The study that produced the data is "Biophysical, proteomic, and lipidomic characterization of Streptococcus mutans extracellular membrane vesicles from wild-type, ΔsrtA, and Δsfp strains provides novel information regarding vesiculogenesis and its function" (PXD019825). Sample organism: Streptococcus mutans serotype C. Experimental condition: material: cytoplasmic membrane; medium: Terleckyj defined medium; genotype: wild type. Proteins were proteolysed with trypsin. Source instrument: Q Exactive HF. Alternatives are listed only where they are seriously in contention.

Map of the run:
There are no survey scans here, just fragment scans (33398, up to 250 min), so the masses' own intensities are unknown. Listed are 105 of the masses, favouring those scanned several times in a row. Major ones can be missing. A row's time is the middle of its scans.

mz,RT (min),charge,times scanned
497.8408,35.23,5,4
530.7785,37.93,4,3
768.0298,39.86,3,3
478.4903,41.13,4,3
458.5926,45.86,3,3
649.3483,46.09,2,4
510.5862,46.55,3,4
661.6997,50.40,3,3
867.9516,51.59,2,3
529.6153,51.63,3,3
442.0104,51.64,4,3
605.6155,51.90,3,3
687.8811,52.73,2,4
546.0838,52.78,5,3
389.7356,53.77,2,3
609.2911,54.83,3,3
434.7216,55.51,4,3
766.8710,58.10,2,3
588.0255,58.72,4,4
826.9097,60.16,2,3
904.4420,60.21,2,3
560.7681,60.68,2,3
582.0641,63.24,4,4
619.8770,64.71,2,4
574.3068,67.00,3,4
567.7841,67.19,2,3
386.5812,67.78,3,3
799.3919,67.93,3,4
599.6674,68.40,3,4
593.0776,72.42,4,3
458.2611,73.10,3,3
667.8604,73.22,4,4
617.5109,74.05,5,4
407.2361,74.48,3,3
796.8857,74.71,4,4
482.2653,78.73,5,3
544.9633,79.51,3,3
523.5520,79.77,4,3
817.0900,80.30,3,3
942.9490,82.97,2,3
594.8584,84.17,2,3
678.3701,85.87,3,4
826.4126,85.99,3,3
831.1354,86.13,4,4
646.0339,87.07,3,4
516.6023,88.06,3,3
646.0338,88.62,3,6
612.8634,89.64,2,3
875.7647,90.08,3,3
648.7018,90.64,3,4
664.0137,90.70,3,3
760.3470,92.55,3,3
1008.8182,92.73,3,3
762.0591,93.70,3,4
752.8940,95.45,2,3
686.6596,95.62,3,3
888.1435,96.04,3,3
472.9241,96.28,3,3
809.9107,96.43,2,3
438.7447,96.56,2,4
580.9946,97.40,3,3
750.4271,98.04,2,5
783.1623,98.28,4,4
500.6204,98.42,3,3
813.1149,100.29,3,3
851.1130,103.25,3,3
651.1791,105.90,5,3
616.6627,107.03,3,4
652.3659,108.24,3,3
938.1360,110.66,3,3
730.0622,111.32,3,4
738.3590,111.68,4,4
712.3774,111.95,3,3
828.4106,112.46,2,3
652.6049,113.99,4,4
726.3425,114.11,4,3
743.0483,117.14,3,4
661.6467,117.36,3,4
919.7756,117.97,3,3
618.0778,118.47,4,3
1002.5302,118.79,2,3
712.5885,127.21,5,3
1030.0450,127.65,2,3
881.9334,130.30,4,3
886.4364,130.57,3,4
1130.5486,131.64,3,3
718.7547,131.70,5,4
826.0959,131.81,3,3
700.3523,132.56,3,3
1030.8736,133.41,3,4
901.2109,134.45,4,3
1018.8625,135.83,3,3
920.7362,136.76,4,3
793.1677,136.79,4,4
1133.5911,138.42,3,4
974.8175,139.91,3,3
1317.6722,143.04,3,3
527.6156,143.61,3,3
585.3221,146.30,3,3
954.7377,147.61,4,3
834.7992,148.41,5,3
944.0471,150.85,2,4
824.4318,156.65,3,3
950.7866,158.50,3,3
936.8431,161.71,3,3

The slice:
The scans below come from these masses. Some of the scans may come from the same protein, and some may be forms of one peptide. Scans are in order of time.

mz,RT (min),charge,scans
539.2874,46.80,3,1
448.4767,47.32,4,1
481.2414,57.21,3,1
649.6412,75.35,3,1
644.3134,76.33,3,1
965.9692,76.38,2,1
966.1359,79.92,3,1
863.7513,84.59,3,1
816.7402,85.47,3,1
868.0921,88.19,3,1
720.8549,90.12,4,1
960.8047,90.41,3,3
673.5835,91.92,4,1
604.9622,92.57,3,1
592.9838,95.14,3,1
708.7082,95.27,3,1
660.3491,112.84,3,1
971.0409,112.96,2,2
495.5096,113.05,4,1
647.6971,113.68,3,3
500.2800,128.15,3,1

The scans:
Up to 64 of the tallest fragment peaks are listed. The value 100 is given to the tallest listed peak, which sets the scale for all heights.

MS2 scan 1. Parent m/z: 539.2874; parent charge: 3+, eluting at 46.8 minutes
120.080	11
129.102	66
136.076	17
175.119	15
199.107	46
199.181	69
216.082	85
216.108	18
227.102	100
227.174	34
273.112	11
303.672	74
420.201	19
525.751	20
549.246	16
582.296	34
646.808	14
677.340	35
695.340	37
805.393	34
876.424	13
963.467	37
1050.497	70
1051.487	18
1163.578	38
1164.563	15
Peak assignments:
175.119  y1
420.201  y3
549.246  y4
677.340  y5
805.393  y6
876.424  y7
963.467  y8
1050.497  y9
525.751  y9^2+
1163.578  y10
582.296  y10^2+
646.808  y11^2+
695.340  y12^2+
227.174  b2
199.181  a2
199.107  int. PE-CO
227.102  int. PE
Call: ILPEISSAQKEMNR
Certainty: 0.99
Source protein: LysR family transcriptional regulator (IGS65_008350, A0AAX1K2G2)

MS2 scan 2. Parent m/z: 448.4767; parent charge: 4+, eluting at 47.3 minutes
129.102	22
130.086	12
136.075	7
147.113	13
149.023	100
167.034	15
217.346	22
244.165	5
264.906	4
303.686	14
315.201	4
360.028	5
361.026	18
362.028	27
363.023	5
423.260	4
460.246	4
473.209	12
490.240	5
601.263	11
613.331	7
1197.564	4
Peak assignments:
147.113  y1
423.260  y3
460.246  y7^2+
473.209  b4
601.263  b5
129.102  y1-H2O
130.086  y1-NH3
136.075  immonium Y
Call: SRNDQVATDMHLYLK
Certainty: 0.90
Source protein: Argininosuccinate lyase (argH, Q8DVX5)

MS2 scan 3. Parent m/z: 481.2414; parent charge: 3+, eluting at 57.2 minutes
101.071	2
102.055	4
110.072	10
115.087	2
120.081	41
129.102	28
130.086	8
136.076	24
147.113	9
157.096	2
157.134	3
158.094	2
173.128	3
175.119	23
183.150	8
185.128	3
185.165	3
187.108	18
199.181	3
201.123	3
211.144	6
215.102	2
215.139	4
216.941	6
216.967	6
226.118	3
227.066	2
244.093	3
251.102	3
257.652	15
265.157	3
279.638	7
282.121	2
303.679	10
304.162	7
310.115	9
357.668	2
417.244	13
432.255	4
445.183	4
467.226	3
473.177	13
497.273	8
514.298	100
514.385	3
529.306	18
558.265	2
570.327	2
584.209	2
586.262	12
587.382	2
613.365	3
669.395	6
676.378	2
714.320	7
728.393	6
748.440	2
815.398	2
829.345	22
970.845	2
Peak assignments:
175.119  y1
304.162  y2
417.244  y3
514.298  y4
257.652  y4^2+
613.365  y5
728.393  y6
310.115  b3
473.177  b4
586.262  b5
714.320  b6
357.668  b6^2+
829.345  b7
158.094  y1-NH3
497.273  y4-NH3
282.121  a3
445.183  a4
558.265  a5
183.150  int. PL-CO
187.108  int. DV-CO
211.144  int. PL
215.102  int. DV
244.093  int. QD
101.071  immonium Q
102.055  immonium E
110.072  immonium H
136.076  immonium Y
Call: N(+0.98)GHYLQDVPLER
Certainty: 0.98
Source protein: Argininosuccinate lyase (argH, Q8DVX5)

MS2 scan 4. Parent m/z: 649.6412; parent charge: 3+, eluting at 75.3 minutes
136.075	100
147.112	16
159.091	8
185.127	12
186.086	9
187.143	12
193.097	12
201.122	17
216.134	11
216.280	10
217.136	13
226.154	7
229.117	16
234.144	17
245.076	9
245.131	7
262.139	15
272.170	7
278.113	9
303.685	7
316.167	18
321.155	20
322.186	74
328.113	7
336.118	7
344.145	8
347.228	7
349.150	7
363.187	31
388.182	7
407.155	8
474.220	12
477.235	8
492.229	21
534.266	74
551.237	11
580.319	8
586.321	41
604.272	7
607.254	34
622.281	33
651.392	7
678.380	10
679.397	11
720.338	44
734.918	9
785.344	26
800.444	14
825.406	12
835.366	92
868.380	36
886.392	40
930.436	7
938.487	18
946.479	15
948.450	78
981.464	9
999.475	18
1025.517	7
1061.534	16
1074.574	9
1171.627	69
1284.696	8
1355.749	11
Peak assignments:
147.112  y1
262.139  y2
363.187  y3
492.229  y4
607.254  y5
720.338  y6
835.366  y7
948.450  y8
1061.534  y9
216.134  b2
388.182  b4
622.281  b6
785.344  b7
886.392  b8
999.475  b9
474.220  y4-H2O
604.272  b6-H2O
868.380  b8-H2O
981.464  b9-H2O
201.122  int. LD-CO
229.117  int. LD
245.076  int. DE
336.118  int. GDY
344.145  int. DLD
407.155  int. GDYA
136.075  immonium Y
Call: SKGDYAYTILDLDETDK
Certainty: 0.90
Source protein: D-3-phosphoglycerate dehydrogenase (IGS65_000500, A0AAX1K2S6)
Looks chimeric with: AGGYMIALPKEDQNLLSK [z=3] - b3 186.086, y2 234.144, y3 347.228, b4 349.150, y8 946.479, y9 1074.574, y10 1171.627, y12 1355.749

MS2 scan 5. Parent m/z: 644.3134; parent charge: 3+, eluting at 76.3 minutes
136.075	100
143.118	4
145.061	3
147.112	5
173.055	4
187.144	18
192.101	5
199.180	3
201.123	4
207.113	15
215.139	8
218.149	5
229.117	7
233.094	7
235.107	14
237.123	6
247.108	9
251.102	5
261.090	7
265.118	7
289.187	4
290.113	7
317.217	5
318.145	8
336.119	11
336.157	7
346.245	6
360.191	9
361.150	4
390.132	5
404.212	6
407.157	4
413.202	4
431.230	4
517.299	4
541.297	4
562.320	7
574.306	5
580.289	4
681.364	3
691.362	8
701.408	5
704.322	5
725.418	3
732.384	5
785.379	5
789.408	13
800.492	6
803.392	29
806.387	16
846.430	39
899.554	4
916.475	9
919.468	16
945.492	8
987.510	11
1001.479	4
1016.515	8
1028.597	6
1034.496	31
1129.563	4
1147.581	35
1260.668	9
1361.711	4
Peak assignments:
147.112  y1
218.149  y2
346.245  y3
562.320  y5
691.362  y6
806.387  y7
919.468  y8
1034.496  y9
1147.581  y10
1260.668  y11
1361.711  y12
681.364  y12^2+
173.055  b2
336.119  b3
407.157  b4
201.123  y2-NH3
1129.563  y10-H2O
789.408  y14-H2O^2+
145.061  a2
187.144  int. TI-CO
207.113  int. YA-CO
215.139  int. TI
229.117  int. LD
235.107  int. YA
237.123  int. YT-CO
247.108  int. YT-H2O
265.118  int. YT
318.145  int. AYT-H2O
336.157  int. AYT
136.075  immonium Y
Call: GDYAYTILDLDETDKAK
Certainty: 0.99
Source protein: D-3-phosphoglycerate dehydrogenase (IGS65_000500, A0AAX1K2S6)
Looks chimeric with: DFKPDTVIAVGGGSALDAAK [z=3] - y3 289.187, y4 404.212, y5 517.299, b6 704.322, y8 732.384, b7 803.392, y10 846.430, b8 916.475, b9 987.510

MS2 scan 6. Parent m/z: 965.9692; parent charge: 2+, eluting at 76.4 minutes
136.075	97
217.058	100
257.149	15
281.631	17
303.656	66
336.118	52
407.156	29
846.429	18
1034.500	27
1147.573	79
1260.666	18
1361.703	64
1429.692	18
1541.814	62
Same neutral mass as scan 5, in a different charge state and at about the same time. The peaks in common include that scan's b3, b4, y9, y10, y11 and y12.
Peak assignments:
1034.500  y9
1147.573  y10
1260.666  y11
1361.703  y12
336.118  b3
407.156  b4
136.075  immonium Y
Call: GDYAYTILDLDETDKAK
Certainty: 0.90
Source protein: D-3-phosphoglycerate dehydrogenase (IGS65_000500, A0AAX1K2S6)

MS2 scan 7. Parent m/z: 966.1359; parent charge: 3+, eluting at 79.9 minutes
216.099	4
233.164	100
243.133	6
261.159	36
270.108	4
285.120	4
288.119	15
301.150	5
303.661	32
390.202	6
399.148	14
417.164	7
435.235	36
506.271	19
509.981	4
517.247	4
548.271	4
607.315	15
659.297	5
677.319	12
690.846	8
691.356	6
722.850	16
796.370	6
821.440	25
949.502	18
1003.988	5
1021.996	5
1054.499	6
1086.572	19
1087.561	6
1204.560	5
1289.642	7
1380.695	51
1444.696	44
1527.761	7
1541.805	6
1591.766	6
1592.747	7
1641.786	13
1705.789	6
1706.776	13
Peak assignments:
435.235  y3
506.271  y4
607.315  y5
821.440  y7
949.502  y8
1086.572  y9
1444.696  y12
722.850  y12^2+
1591.766  y13
1705.789  y14
261.159  b2
390.202  b3
548.271  b5
677.319  b6
1380.695  y12-CH4SO
1527.761  y13-CH4SO
659.297  b6-H2O
233.164  a2
216.099  int. TN
243.133  int. IE
270.108  int. ETG-H2O
288.119  int. ETG
301.150  int. NSV
417.164  int. ETGE
Call: FIETGEITNSVNFPNM(+15.99)HQTLTAPYR
Certainty: 0.99
Source protein: D-3-phosphoglycerate dehydrogenase (IGS65_000500, A0AAX1K2S6)

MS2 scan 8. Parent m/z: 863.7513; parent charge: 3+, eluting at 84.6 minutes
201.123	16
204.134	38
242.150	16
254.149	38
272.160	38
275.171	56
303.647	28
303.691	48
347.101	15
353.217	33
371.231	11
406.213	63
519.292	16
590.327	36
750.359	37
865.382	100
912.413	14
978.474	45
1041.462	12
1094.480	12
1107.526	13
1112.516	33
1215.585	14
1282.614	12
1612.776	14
Peak assignments:
204.134  y2
275.171  y3
406.213  y4
519.292  y5
590.327  y6
750.359  y7
865.382  y8
978.474  y9
1107.526  y10
272.160  b3
371.231  b4
254.149  b3-H2O
353.217  b4-H2O
201.123  int. TV
347.101  int. N(+0.98)C(+57.02)A
Call: GITVFPHVGGSTEEAELN(+0.98)C(+57.02)AIMAGK
Certainty: 0.90
Source protein: D-3-phosphoglycerate dehydrogenase (IGS65_000500, A0AAX1K2S6)

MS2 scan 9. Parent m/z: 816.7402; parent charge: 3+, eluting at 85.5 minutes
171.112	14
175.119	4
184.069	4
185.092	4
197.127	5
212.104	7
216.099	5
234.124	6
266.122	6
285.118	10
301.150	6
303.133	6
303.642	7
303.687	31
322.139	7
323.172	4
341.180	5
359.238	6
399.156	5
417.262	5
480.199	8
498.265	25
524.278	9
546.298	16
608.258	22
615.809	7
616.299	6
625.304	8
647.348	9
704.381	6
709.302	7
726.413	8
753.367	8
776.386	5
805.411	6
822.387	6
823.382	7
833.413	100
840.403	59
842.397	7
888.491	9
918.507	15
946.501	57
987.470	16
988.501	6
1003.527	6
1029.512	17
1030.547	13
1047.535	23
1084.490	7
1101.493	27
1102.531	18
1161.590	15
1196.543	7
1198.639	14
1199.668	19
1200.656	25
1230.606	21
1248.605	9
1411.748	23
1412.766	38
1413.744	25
Peak assignments:
498.265  y4
840.403  y7
987.470  y8
1101.493  y9
417.262  b3
546.298  b4
647.348  b5
704.381  b6
833.413  b7
946.501  b8
1047.535  b9
524.278  b9^2+
1161.590  b10
1248.605  b11
822.387  y7-H2O
823.382  y7-NH3
1084.490  y9-NH3
1230.606  b11-H2O
615.809  b11-H2O^2+
616.299  b11-NH3^2+
918.507  a8
212.104  int. PN
216.099  int. TN
266.122  int. HQ
301.150  int. NSV
480.199  int. PNMH
608.258  int. PNMHQ
709.302  int. PNMHQT
Call: RFIETGEITNSVNFPNMHQTL
Certainty: 0.99
Source protein: D-3-phosphoglycerate dehydrogenase (IGS65_000500, A0AAX1K2S6)

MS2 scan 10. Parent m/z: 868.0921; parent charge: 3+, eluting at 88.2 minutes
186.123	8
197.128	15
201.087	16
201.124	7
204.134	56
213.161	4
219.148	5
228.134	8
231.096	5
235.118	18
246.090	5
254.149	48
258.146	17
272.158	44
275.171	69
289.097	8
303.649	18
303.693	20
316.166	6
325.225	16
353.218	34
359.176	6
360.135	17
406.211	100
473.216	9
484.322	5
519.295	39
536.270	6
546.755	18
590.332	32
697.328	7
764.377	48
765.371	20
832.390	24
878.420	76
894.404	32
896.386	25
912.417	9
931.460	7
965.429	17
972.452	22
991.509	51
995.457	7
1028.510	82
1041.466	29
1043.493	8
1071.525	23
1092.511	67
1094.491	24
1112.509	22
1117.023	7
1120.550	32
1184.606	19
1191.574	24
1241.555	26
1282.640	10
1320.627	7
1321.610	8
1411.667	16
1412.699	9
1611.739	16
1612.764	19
Compared with scan 8, this peptide measures about 13.02 Da heavier. Shared peaks include scan 8's b3, y2, y3, y4, y5 and y6. Moved by the same mass: that scan's y8 to 878.420, y9 to 991.509, y10 to 1120.550.
Peak assignments:
204.134  y2
275.171  y3
406.211  y4
519.295  y5
590.332  y6
764.377  y7
878.420  y8
991.509  y9
1120.550  y10
1191.574  y11
1320.627  y12
272.158  b3
1282.640  b13
186.123  y2-H2O
258.146  y3-NH3
254.149  b3-H2O
353.218  b4-H2O
201.087  int. EA
201.124  int. TV
228.134  int. LN
231.096  int. TE
235.118  int. PH
246.090  int. C(+71.04)A
289.097  int. NC(+71.04)
316.166  int. AIM
359.176  int. C(+71.04)AI
360.135  int. NC(+71.04)A
473.216  int. LNC(+71.04)A
Call: GITVFPHVGGSTEEAELNC(+71.04)AIMAGK
Certainty: 0.90
Source protein: D-3-phosphoglycerate dehydrogenase (IGS65_000500, A0AAX1K2S6)

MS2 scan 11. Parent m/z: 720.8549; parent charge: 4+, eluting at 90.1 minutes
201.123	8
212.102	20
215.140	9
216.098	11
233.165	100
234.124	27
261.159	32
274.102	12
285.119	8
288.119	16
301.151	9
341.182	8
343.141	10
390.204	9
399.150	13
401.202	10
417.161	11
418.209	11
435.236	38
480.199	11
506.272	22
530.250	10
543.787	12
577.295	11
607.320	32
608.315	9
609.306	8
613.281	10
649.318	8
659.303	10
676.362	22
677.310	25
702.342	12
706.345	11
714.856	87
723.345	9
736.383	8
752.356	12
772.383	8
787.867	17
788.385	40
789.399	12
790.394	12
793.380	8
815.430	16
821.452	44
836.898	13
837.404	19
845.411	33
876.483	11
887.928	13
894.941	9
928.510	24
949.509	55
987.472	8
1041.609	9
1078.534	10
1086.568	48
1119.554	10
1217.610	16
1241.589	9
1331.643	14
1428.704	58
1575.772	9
Relative to scan 7, this peptide measures about 16.00 Da lighter. Recurring here: scan 7's b3, b6, y3, y4, y5, y7, y8 and y9. Moved by the same mass, divided by the ion's charge: scan 7's y12 to 1428.704, y12^2+ to 714.856, y13 to 1575.772.
Peak assignments:
435.236  y3
506.272  y4
607.320  y5
821.452  y7
949.509  y8
1086.568  y9
543.787  y9^2+
1217.610  y10
609.306  y10^2+
1331.643  y11
1428.704  y12
714.856  y12^2+
1575.772  y13
788.385  y13^2+
845.411  y14^2+
894.941  y15^2+
261.159  b2
390.204  b3
677.310  b6
790.394  b7
418.209  y3-NH3
706.345  y12-NH3^2+
836.898  y14-NH3^2+
659.303  b6-H2O
772.383  b7-H2O
987.472  b9-H2O
233.165  a2
649.318  a6
212.102  int. PN
215.140  int. IT
216.098  int. TN
288.119  int. ETG
301.151  int. NSV
343.141  int. PNM
401.202  int. IETG
417.161  int. ETGE
480.199  int. PNMH
837.404  y14-NH3^2+ iso1
Call: FIETGEITNSVNFPNMHQTLTAPYR
Certainty: 0.99
Source protein: D-3-phosphoglycerate dehydrogenase (IGS65_000500, A0AAX1K2S6)

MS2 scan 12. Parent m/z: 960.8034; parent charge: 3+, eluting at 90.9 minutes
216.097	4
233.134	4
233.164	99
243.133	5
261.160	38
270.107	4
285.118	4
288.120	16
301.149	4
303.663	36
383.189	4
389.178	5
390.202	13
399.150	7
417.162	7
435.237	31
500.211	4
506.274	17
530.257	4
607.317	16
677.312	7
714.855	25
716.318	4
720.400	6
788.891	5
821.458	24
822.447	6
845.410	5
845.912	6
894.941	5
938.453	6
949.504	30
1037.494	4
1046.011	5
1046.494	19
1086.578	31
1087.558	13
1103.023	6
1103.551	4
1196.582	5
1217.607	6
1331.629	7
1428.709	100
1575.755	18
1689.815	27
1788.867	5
Same neutral mass as scan 11, at another charge. The peaks in common include that scan's y9, y10, y11, y12, y12^2+, y13, y14^2+ and y15^2+.
Peak assignments:
435.237  y3
506.274  y4
607.317  y5
720.400  y6
821.458  y7
949.504  y8
1086.578  y9
1217.607  y10
1331.629  y11
1428.709  y12
714.855  y12^2+
1575.755  y13
1689.815  y14
845.410  y14^2+
1788.867  y15
894.941  y15^2+
938.453  y16^2+
1046.011  y18^2+
261.160  b2
390.202  b3
677.312  b6
1037.494  y18-NH3^2+
530.257  b5-H2O
233.164  a2
216.097  int. TN
243.133  int. IE
270.107  int. ETG-H2O
288.120  int. ETG
301.149  int. NSV
417.162  int. ETGE
845.912  y14^2+ iso1
Call: FIETGEITNSVNFPNMHQTLTAPYR
Certainty: 0.99
Source protein: D-3-phosphoglycerate dehydrogenase (IGS65_000500, A0AAX1K2S6)

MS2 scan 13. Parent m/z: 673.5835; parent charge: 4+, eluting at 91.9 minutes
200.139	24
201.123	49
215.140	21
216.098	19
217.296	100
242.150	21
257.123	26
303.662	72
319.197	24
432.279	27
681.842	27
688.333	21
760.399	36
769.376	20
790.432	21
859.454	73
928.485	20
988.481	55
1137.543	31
Peak assignments:
319.197  y3
432.279  y4
1137.543  y10
257.123  b3
760.399  b7
859.454  b8
200.139  y2-H2O
201.123  y2-NH3
928.485  b9-H2O
769.376  b14-NH3^2+
242.150  int. QL
Call: AGQLKFDVSNEDIHMNMESLLTAK
Certainty: 0.90
Source protein: Argininosuccinate lyase (argH, Q8DVX5)

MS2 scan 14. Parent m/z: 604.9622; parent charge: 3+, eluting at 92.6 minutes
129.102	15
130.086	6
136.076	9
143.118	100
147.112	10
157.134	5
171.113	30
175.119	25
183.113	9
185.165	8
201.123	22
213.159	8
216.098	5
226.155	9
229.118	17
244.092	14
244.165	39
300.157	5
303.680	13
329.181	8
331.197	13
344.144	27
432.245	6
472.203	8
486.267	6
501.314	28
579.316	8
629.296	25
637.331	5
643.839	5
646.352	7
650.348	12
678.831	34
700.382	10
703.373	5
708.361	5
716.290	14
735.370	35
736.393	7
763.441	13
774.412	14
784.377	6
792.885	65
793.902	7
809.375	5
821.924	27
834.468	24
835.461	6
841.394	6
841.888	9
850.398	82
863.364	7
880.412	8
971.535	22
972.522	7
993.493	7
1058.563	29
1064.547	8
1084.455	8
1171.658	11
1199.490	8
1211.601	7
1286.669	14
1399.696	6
Peak assignments:
175.119  y1
501.314  y4
703.373  y6
774.412  y7
629.296  y11^2+
678.831  y12^2+
735.370  y13^2+
792.885  y14^2+
850.398  y15^2+
229.118  b2
344.144  b3
300.157  y5-NH3^2+
784.377  y14-NH3^2+
841.394  y15-H2O^2+
841.888  y15-NH3^2+
201.123  a2
Call: IDDLVANFEASDNIVR with a sodium ion in place of a proton (+21.982 Da); the site is not settled
Certainty: 0.90
Source protein: D-3-phosphoglycerate dehydrogenase (IGS65_000500, A0AAX1K2S6)

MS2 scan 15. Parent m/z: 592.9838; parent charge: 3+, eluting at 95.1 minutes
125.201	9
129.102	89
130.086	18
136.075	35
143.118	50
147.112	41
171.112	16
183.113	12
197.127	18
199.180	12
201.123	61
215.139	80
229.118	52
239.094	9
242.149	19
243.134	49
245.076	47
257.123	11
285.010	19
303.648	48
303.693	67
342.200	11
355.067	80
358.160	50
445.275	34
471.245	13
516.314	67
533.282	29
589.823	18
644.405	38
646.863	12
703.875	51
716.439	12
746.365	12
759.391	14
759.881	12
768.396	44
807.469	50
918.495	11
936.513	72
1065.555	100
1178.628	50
Peak assignments:
147.112  y1
445.275  y4
516.314  y5
644.405  y6
807.469  y7
936.513  y8
1065.555  y9
533.282  y9^2+
1178.628  y10
589.823  y10^2+
703.875  y12^2+
768.396  y13^2+
242.149  b3
129.102  y1-H2O
130.086  y1-NH3
918.495  y8-H2O
759.881  y13-NH3^2+
143.118  int. GL-CO
171.112  int. GL
201.123  int. DL-CO
215.139  int. LE-CO
229.118  int. DL
243.134  int. LE
245.076  int. ED
257.123  int. AGQ
342.200  int. DLL
358.160  int. LED
471.245  int. LEDL
136.075  immonium Y
Call: AGLEDLLEEYKAGQLK
Certainty: 0.99
Source protein: Argininosuccinate lyase (argH, Q8DVX5)

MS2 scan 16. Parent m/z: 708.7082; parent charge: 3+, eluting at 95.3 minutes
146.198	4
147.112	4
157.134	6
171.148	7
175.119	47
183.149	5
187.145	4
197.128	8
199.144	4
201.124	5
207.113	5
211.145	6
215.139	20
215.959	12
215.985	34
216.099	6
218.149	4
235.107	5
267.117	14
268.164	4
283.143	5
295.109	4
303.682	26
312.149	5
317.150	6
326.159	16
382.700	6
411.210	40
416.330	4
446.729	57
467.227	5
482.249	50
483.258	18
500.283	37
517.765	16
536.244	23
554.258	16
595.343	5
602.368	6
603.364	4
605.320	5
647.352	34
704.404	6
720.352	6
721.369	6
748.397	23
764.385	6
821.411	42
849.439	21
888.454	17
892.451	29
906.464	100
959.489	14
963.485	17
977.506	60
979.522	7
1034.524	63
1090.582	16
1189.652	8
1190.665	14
Peak assignments:
175.119  y1
500.283  y4
647.352  y5
748.397  y6
849.439  y7
906.464  y8
977.506  y9
1090.582  y10
467.227  b4
554.258  b5
326.159  b6^2+
764.385  b7
382.700  b7^2+
821.411  b8
411.210  b8^2+
892.451  b9
446.729  b9^2+
963.485  b10
482.249  b10^2+
1034.524  b11
517.765  b11^2+
483.258  y4-NH3
888.454  y8-H2O
959.489  y9-H2O
536.244  b5-H2O
317.150  b6-H2O^2+
183.149  int. PL-CO
201.124  int. LS
211.145  int. PL
268.164  int. PLG
Call: HTDLSPLGAAALAGTTFPIDR
Certainty: 0.99
Source protein: Argininosuccinate lyase (argH, Q8DVX5)

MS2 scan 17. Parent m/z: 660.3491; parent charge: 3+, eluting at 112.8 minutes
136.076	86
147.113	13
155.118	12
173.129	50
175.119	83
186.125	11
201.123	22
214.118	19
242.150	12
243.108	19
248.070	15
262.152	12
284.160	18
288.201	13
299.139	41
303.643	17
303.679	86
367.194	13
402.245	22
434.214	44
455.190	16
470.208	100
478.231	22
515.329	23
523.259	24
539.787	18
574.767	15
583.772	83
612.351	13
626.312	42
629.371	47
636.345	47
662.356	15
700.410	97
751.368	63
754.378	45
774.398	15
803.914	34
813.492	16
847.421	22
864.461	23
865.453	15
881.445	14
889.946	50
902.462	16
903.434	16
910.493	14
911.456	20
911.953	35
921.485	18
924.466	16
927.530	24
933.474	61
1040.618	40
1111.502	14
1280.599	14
Peak assignments:
175.119  y1
402.245  y3
515.329  y4
629.371  y5
700.410  y6
813.492  y7
927.530  y8
1040.618  y9
754.378  y13^2+
803.914  y14^2+
933.474  y17^2+
201.123  b2
612.351  y5-NH3
881.445  y16-NH3^2+
924.466  y17-H2O^2+
284.160  b3-H2O
173.129  a2
Call: LSTAVSNLDINIANILNR with a potassium ion in place of a proton (+37.956 Da) (unlocalised)
Certainty: 0.90
Source protein: D-3-phosphoglycerate dehydrogenase (IGS65_000500, A0AAX1K2S6)

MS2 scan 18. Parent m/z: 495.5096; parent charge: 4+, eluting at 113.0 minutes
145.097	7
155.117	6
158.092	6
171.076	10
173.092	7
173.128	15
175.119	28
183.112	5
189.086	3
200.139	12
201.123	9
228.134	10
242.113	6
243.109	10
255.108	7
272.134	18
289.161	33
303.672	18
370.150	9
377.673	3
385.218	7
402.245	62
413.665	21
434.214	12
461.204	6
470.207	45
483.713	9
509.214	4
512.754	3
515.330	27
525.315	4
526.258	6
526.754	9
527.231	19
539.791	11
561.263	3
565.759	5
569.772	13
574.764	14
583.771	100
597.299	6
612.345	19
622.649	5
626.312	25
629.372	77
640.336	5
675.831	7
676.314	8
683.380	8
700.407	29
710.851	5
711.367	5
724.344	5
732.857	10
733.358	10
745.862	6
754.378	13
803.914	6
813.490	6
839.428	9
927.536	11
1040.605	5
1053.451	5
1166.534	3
Same neutral mass as scan 17, in a different charge state and at about the same time. A modification may sit on another residue here, which would move the fragments between the two sites. The peaks in common include scan 17's y3, y4, y5, y6, y7, y8, y13^2+ and y14^2+.
Peak assignments:
175.119  y1
289.161  y2
402.245  y3
515.330  y4
629.372  y5
700.407  y6
813.490  y7
927.536  y8
597.299  y10^2+
754.378  y13^2+
803.914  y14^2+
839.428  y15^2+
201.123  b2
1166.534  b11
158.092  y1-NH3
272.134  y2-NH3
385.218  y3-NH3
612.345  y5-NH3
683.380  y6-NH3
745.862  y13-NH3^2+
183.112  b2-H2O
173.128  a2
145.097  int. TA-CO
171.076  int. ST-H2O
173.092  int. TA
189.086  int. ST
200.139  int. NL-CO
228.134  int. NL
Call: LSTAVSNLDINIANILNR + a calcium ion in place of two protons (+37.947 Da) (site open)
Certainty: 0.90
Source protein: D-3-phosphoglycerate dehydrogenase (IGS65_000500, A0AAX1K2S6)

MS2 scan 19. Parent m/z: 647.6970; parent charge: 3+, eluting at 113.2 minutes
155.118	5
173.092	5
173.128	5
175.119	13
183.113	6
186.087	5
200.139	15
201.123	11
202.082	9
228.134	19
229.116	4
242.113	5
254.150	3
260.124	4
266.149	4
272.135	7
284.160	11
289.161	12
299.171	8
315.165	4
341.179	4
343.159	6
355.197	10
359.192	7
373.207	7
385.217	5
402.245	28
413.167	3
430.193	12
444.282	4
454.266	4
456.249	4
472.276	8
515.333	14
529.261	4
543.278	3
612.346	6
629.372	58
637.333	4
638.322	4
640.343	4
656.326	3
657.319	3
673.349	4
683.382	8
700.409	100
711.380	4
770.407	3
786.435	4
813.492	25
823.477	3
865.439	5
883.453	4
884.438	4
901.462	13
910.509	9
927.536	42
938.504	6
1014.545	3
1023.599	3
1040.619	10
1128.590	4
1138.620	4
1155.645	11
Against scan 18, the neutral mass is about 37.94 Da lighter. Shared peaks include that scan's y1, y2, y3, y4, y5, y6, y7 and y8. Shifted by that mass: that scan's b11 to 1128.590.
Peak assignments:
175.119  y1
289.161  y2
402.245  y3
515.333  y4
629.372  y5
700.409  y6
813.492  y7
927.536  y8
1040.619  y9
1155.645  y10
201.123  b2
373.207  b4
472.276  b5
673.349  b7
786.435  b8
901.462  b9
1014.545  b10
1128.590  b11
272.135  y2-NH3
385.217  y3-NH3
612.346  y5-NH3
683.382  y6-NH3
910.509  y8-NH3
1023.599  y9-NH3
1138.620  y10-NH3
183.113  b2-H2O
284.160  b3-H2O
355.197  b4-H2O
454.266  b5-H2O
656.326  b7-NH3
883.453  b9-H2O
884.438  b9-NH3
173.128  a2
444.282  a5
173.092  int. TA
186.087  int. AN
200.139  int. NL-CO
202.082  int. SN
228.134  int. NL
229.116  int. LD
242.113  int. STA-H2O
260.124  int. STA
299.171  int. NIA
315.165  int. SNL
343.159  int. NLD
359.192  int. STAV
430.193  int. SNLD
Call: LSTAVSNLDINIANILNR
Certainty: 0.99
Source protein: D-3-phosphoglycerate dehydrogenase (IGS65_000500, A0AAX1K2S6)

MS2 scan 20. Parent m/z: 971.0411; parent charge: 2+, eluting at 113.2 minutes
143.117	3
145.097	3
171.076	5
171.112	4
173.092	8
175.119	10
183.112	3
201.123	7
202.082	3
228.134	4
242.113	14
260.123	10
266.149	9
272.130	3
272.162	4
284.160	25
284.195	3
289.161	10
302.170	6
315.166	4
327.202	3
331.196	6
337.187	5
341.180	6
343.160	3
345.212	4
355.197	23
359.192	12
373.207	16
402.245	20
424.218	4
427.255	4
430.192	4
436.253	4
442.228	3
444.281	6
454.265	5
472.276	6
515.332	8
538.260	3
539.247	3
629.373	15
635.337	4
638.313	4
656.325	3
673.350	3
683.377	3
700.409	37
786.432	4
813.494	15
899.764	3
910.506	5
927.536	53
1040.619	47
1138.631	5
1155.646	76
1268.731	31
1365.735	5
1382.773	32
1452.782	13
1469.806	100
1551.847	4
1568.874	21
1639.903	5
The same neutral mass as scan 19, in a different charge state and at about the same time. Shared peaks include scan 19's y3, y4, y5, y6, y7, y8, y9 and y10.
Peak assignments:
175.119  y1
289.161  y2
402.245  y3
515.332  y4
629.373  y5
700.409  y6
813.494  y7
927.536  y8
1040.619  y9
1155.646  y10
1268.731  y11
1382.773  y12
1469.806  y13
1568.874  y14
1639.903  y15
201.123  b2
302.170  b3
373.207  b4
472.276  b5
673.350  b7
786.432  b8
683.377  y6-NH3
910.506  y8-NH3
1365.735  y12-NH3
1452.782  y13-NH3
1551.847  y14-NH3
183.112  b2-H2O
284.160  b3-H2O
355.197  b4-H2O
454.265  b5-H2O
656.325  b7-NH3
345.212  a4
444.281  a5
143.117  int. AV-CO
145.097  int. TA-CO
171.112  int. AV
173.092  int. TA
202.082  int. SN
228.134  int. NL
242.113  int. STA-H2O
260.123  int. STA
272.162  int. TAV
315.166  int. SNL
343.160  int. NLD
359.192  int. STAV
430.192  int. SNLD
Call: LSTAVSNLDINIANILNR
Certainty: 0.99
Source protein: D-3-phosphoglycerate dehydrogenase (IGS65_000500, A0AAX1K2S6)

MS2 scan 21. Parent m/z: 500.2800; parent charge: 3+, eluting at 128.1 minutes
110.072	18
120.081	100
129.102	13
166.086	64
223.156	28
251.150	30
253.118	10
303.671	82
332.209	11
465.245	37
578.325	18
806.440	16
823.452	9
Peak assignments:
166.086  y1
253.118  y2
251.150  b2
465.245  b4
578.325  b5
806.440  b7
332.209  b3-H2O
223.156  a2
110.072  immonium H
120.081  immonium F
Call: HLVDLLDKIAQSF
Certainty: 0.99
Source protein: LysR family transcriptional regulator (IGS65_008350, A0AAX1K2G2)

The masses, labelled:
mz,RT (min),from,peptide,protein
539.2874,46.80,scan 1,ILPEISSAQKEMNR,LysR family transcriptional regulator (A0AAX1K2G2)
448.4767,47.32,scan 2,SRNDQVATDMHLYLK,argH
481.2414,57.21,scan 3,N(+0.98)GHYLQDVPLER,argH
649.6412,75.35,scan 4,SKGDYAYTILDLDETDK,D-3-phosphoglycerate dehydrogenase (A0AAX1K2S6)
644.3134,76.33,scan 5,GDYAYTILDLDETDKAK,D-3-phosphoglycerate dehydrogenase (A0AAX1K2S6)
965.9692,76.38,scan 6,GDYAYTILDLDETDKAK,D-3-phosphoglycerate dehydrogenase (A0AAX1K2S6)
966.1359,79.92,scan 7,FIETGEITNSVNFPNM(+15.99)HQTLTAPYR,D-3-phosphoglycerate dehydrogenase (A0AAX1K2S6)
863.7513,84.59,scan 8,GITVFPHVGGSTEEAELN(+0.98)C(+57.02)AIMAGK,D-3-phosphoglycerate dehydrogenase (A0AAX1K2S6)
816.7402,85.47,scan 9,RFIETGEITNSVNFPNMHQTL,D-3-phosphoglycerate dehydrogenase (A0AAX1K2S6)
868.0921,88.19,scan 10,GITVFPHVGGSTEEAELNC(+71.04)AIMAGK,D-3-phosphoglycerate dehydrogenase (A0AAX1K2S6)
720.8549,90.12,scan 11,FIETGEITNSVNFPNMHQTLTAPYR,D-3-phosphoglycerate dehydrogenase (A0AAX1K2S6)
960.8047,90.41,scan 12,FIETGEITNSVNFPNMHQTLTAPYR,D-3-phosphoglycerate dehydrogenase (A0AAX1K2S6)
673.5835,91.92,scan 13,AGQLKFDVSNEDIHMNMESLLTAK,argH
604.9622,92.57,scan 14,"IDDLVANFEASDNIVR plus a sodium ion in place of a proton (+21.982 Da), site not determined",D-3-phosphoglycerate dehydrogenase (A0AAX1K2S6)
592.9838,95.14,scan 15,AGLEDLLEEYKAGQLK,argH
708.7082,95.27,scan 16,HTDLSPLGAAALAGTTFPIDR,argH
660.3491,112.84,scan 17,"LSTAVSNLDINIANILNR and a potassium ion in place of a proton (+37.956 Da), position not fixed by the fragments",D-3-phosphoglycerate dehydrogenase (A0AAX1K2S6)
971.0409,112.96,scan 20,LSTAVSNLDINIANILNR,D-3-phosphoglycerate dehydrogenase (A0AAX1K2S6)
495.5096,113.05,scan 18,"LSTAVSNLDINIANILNR plus a calcium ion in place of two protons (+37.947 Da), site not determined",D-3-phosphoglycerate dehydrogenase (A0AAX1K2S6)
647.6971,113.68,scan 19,LSTAVSNLDINIANILNR,D-3-phosphoglycerate dehydrogenase (A0AAX1K2S6)
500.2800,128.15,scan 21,HLVDLLDKIAQSF,LysR family transcriptional regulator (A0AAX1K2G2)

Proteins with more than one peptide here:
- Scans 1 and 21: 2 peptides of LysR family transcriptional regulator (IGS65_008350, A0AAX1K2G2). These scans cover residues 73-86 and 285-297 of its 297 residues.
- Scans 2, 3, 13, 15 and 16: 5 peptides of Argininosuccinate lyase (argH, Q8DVX5). These scans cover residues 65-99, 112-126, 193-213 and 402-413 of its 460 residues.
- Scans 4, 5, 6, 7, 8, 9, 10, 11, 12, 14, 17, 18, 19 and 20: 7 peptides of D-3-phosphoglycerate dehydrogenase (IGS65_000500, A0AAX1K2S6). These scans cover residues 265-289, 293-318 and 333-385 of its 393 residues.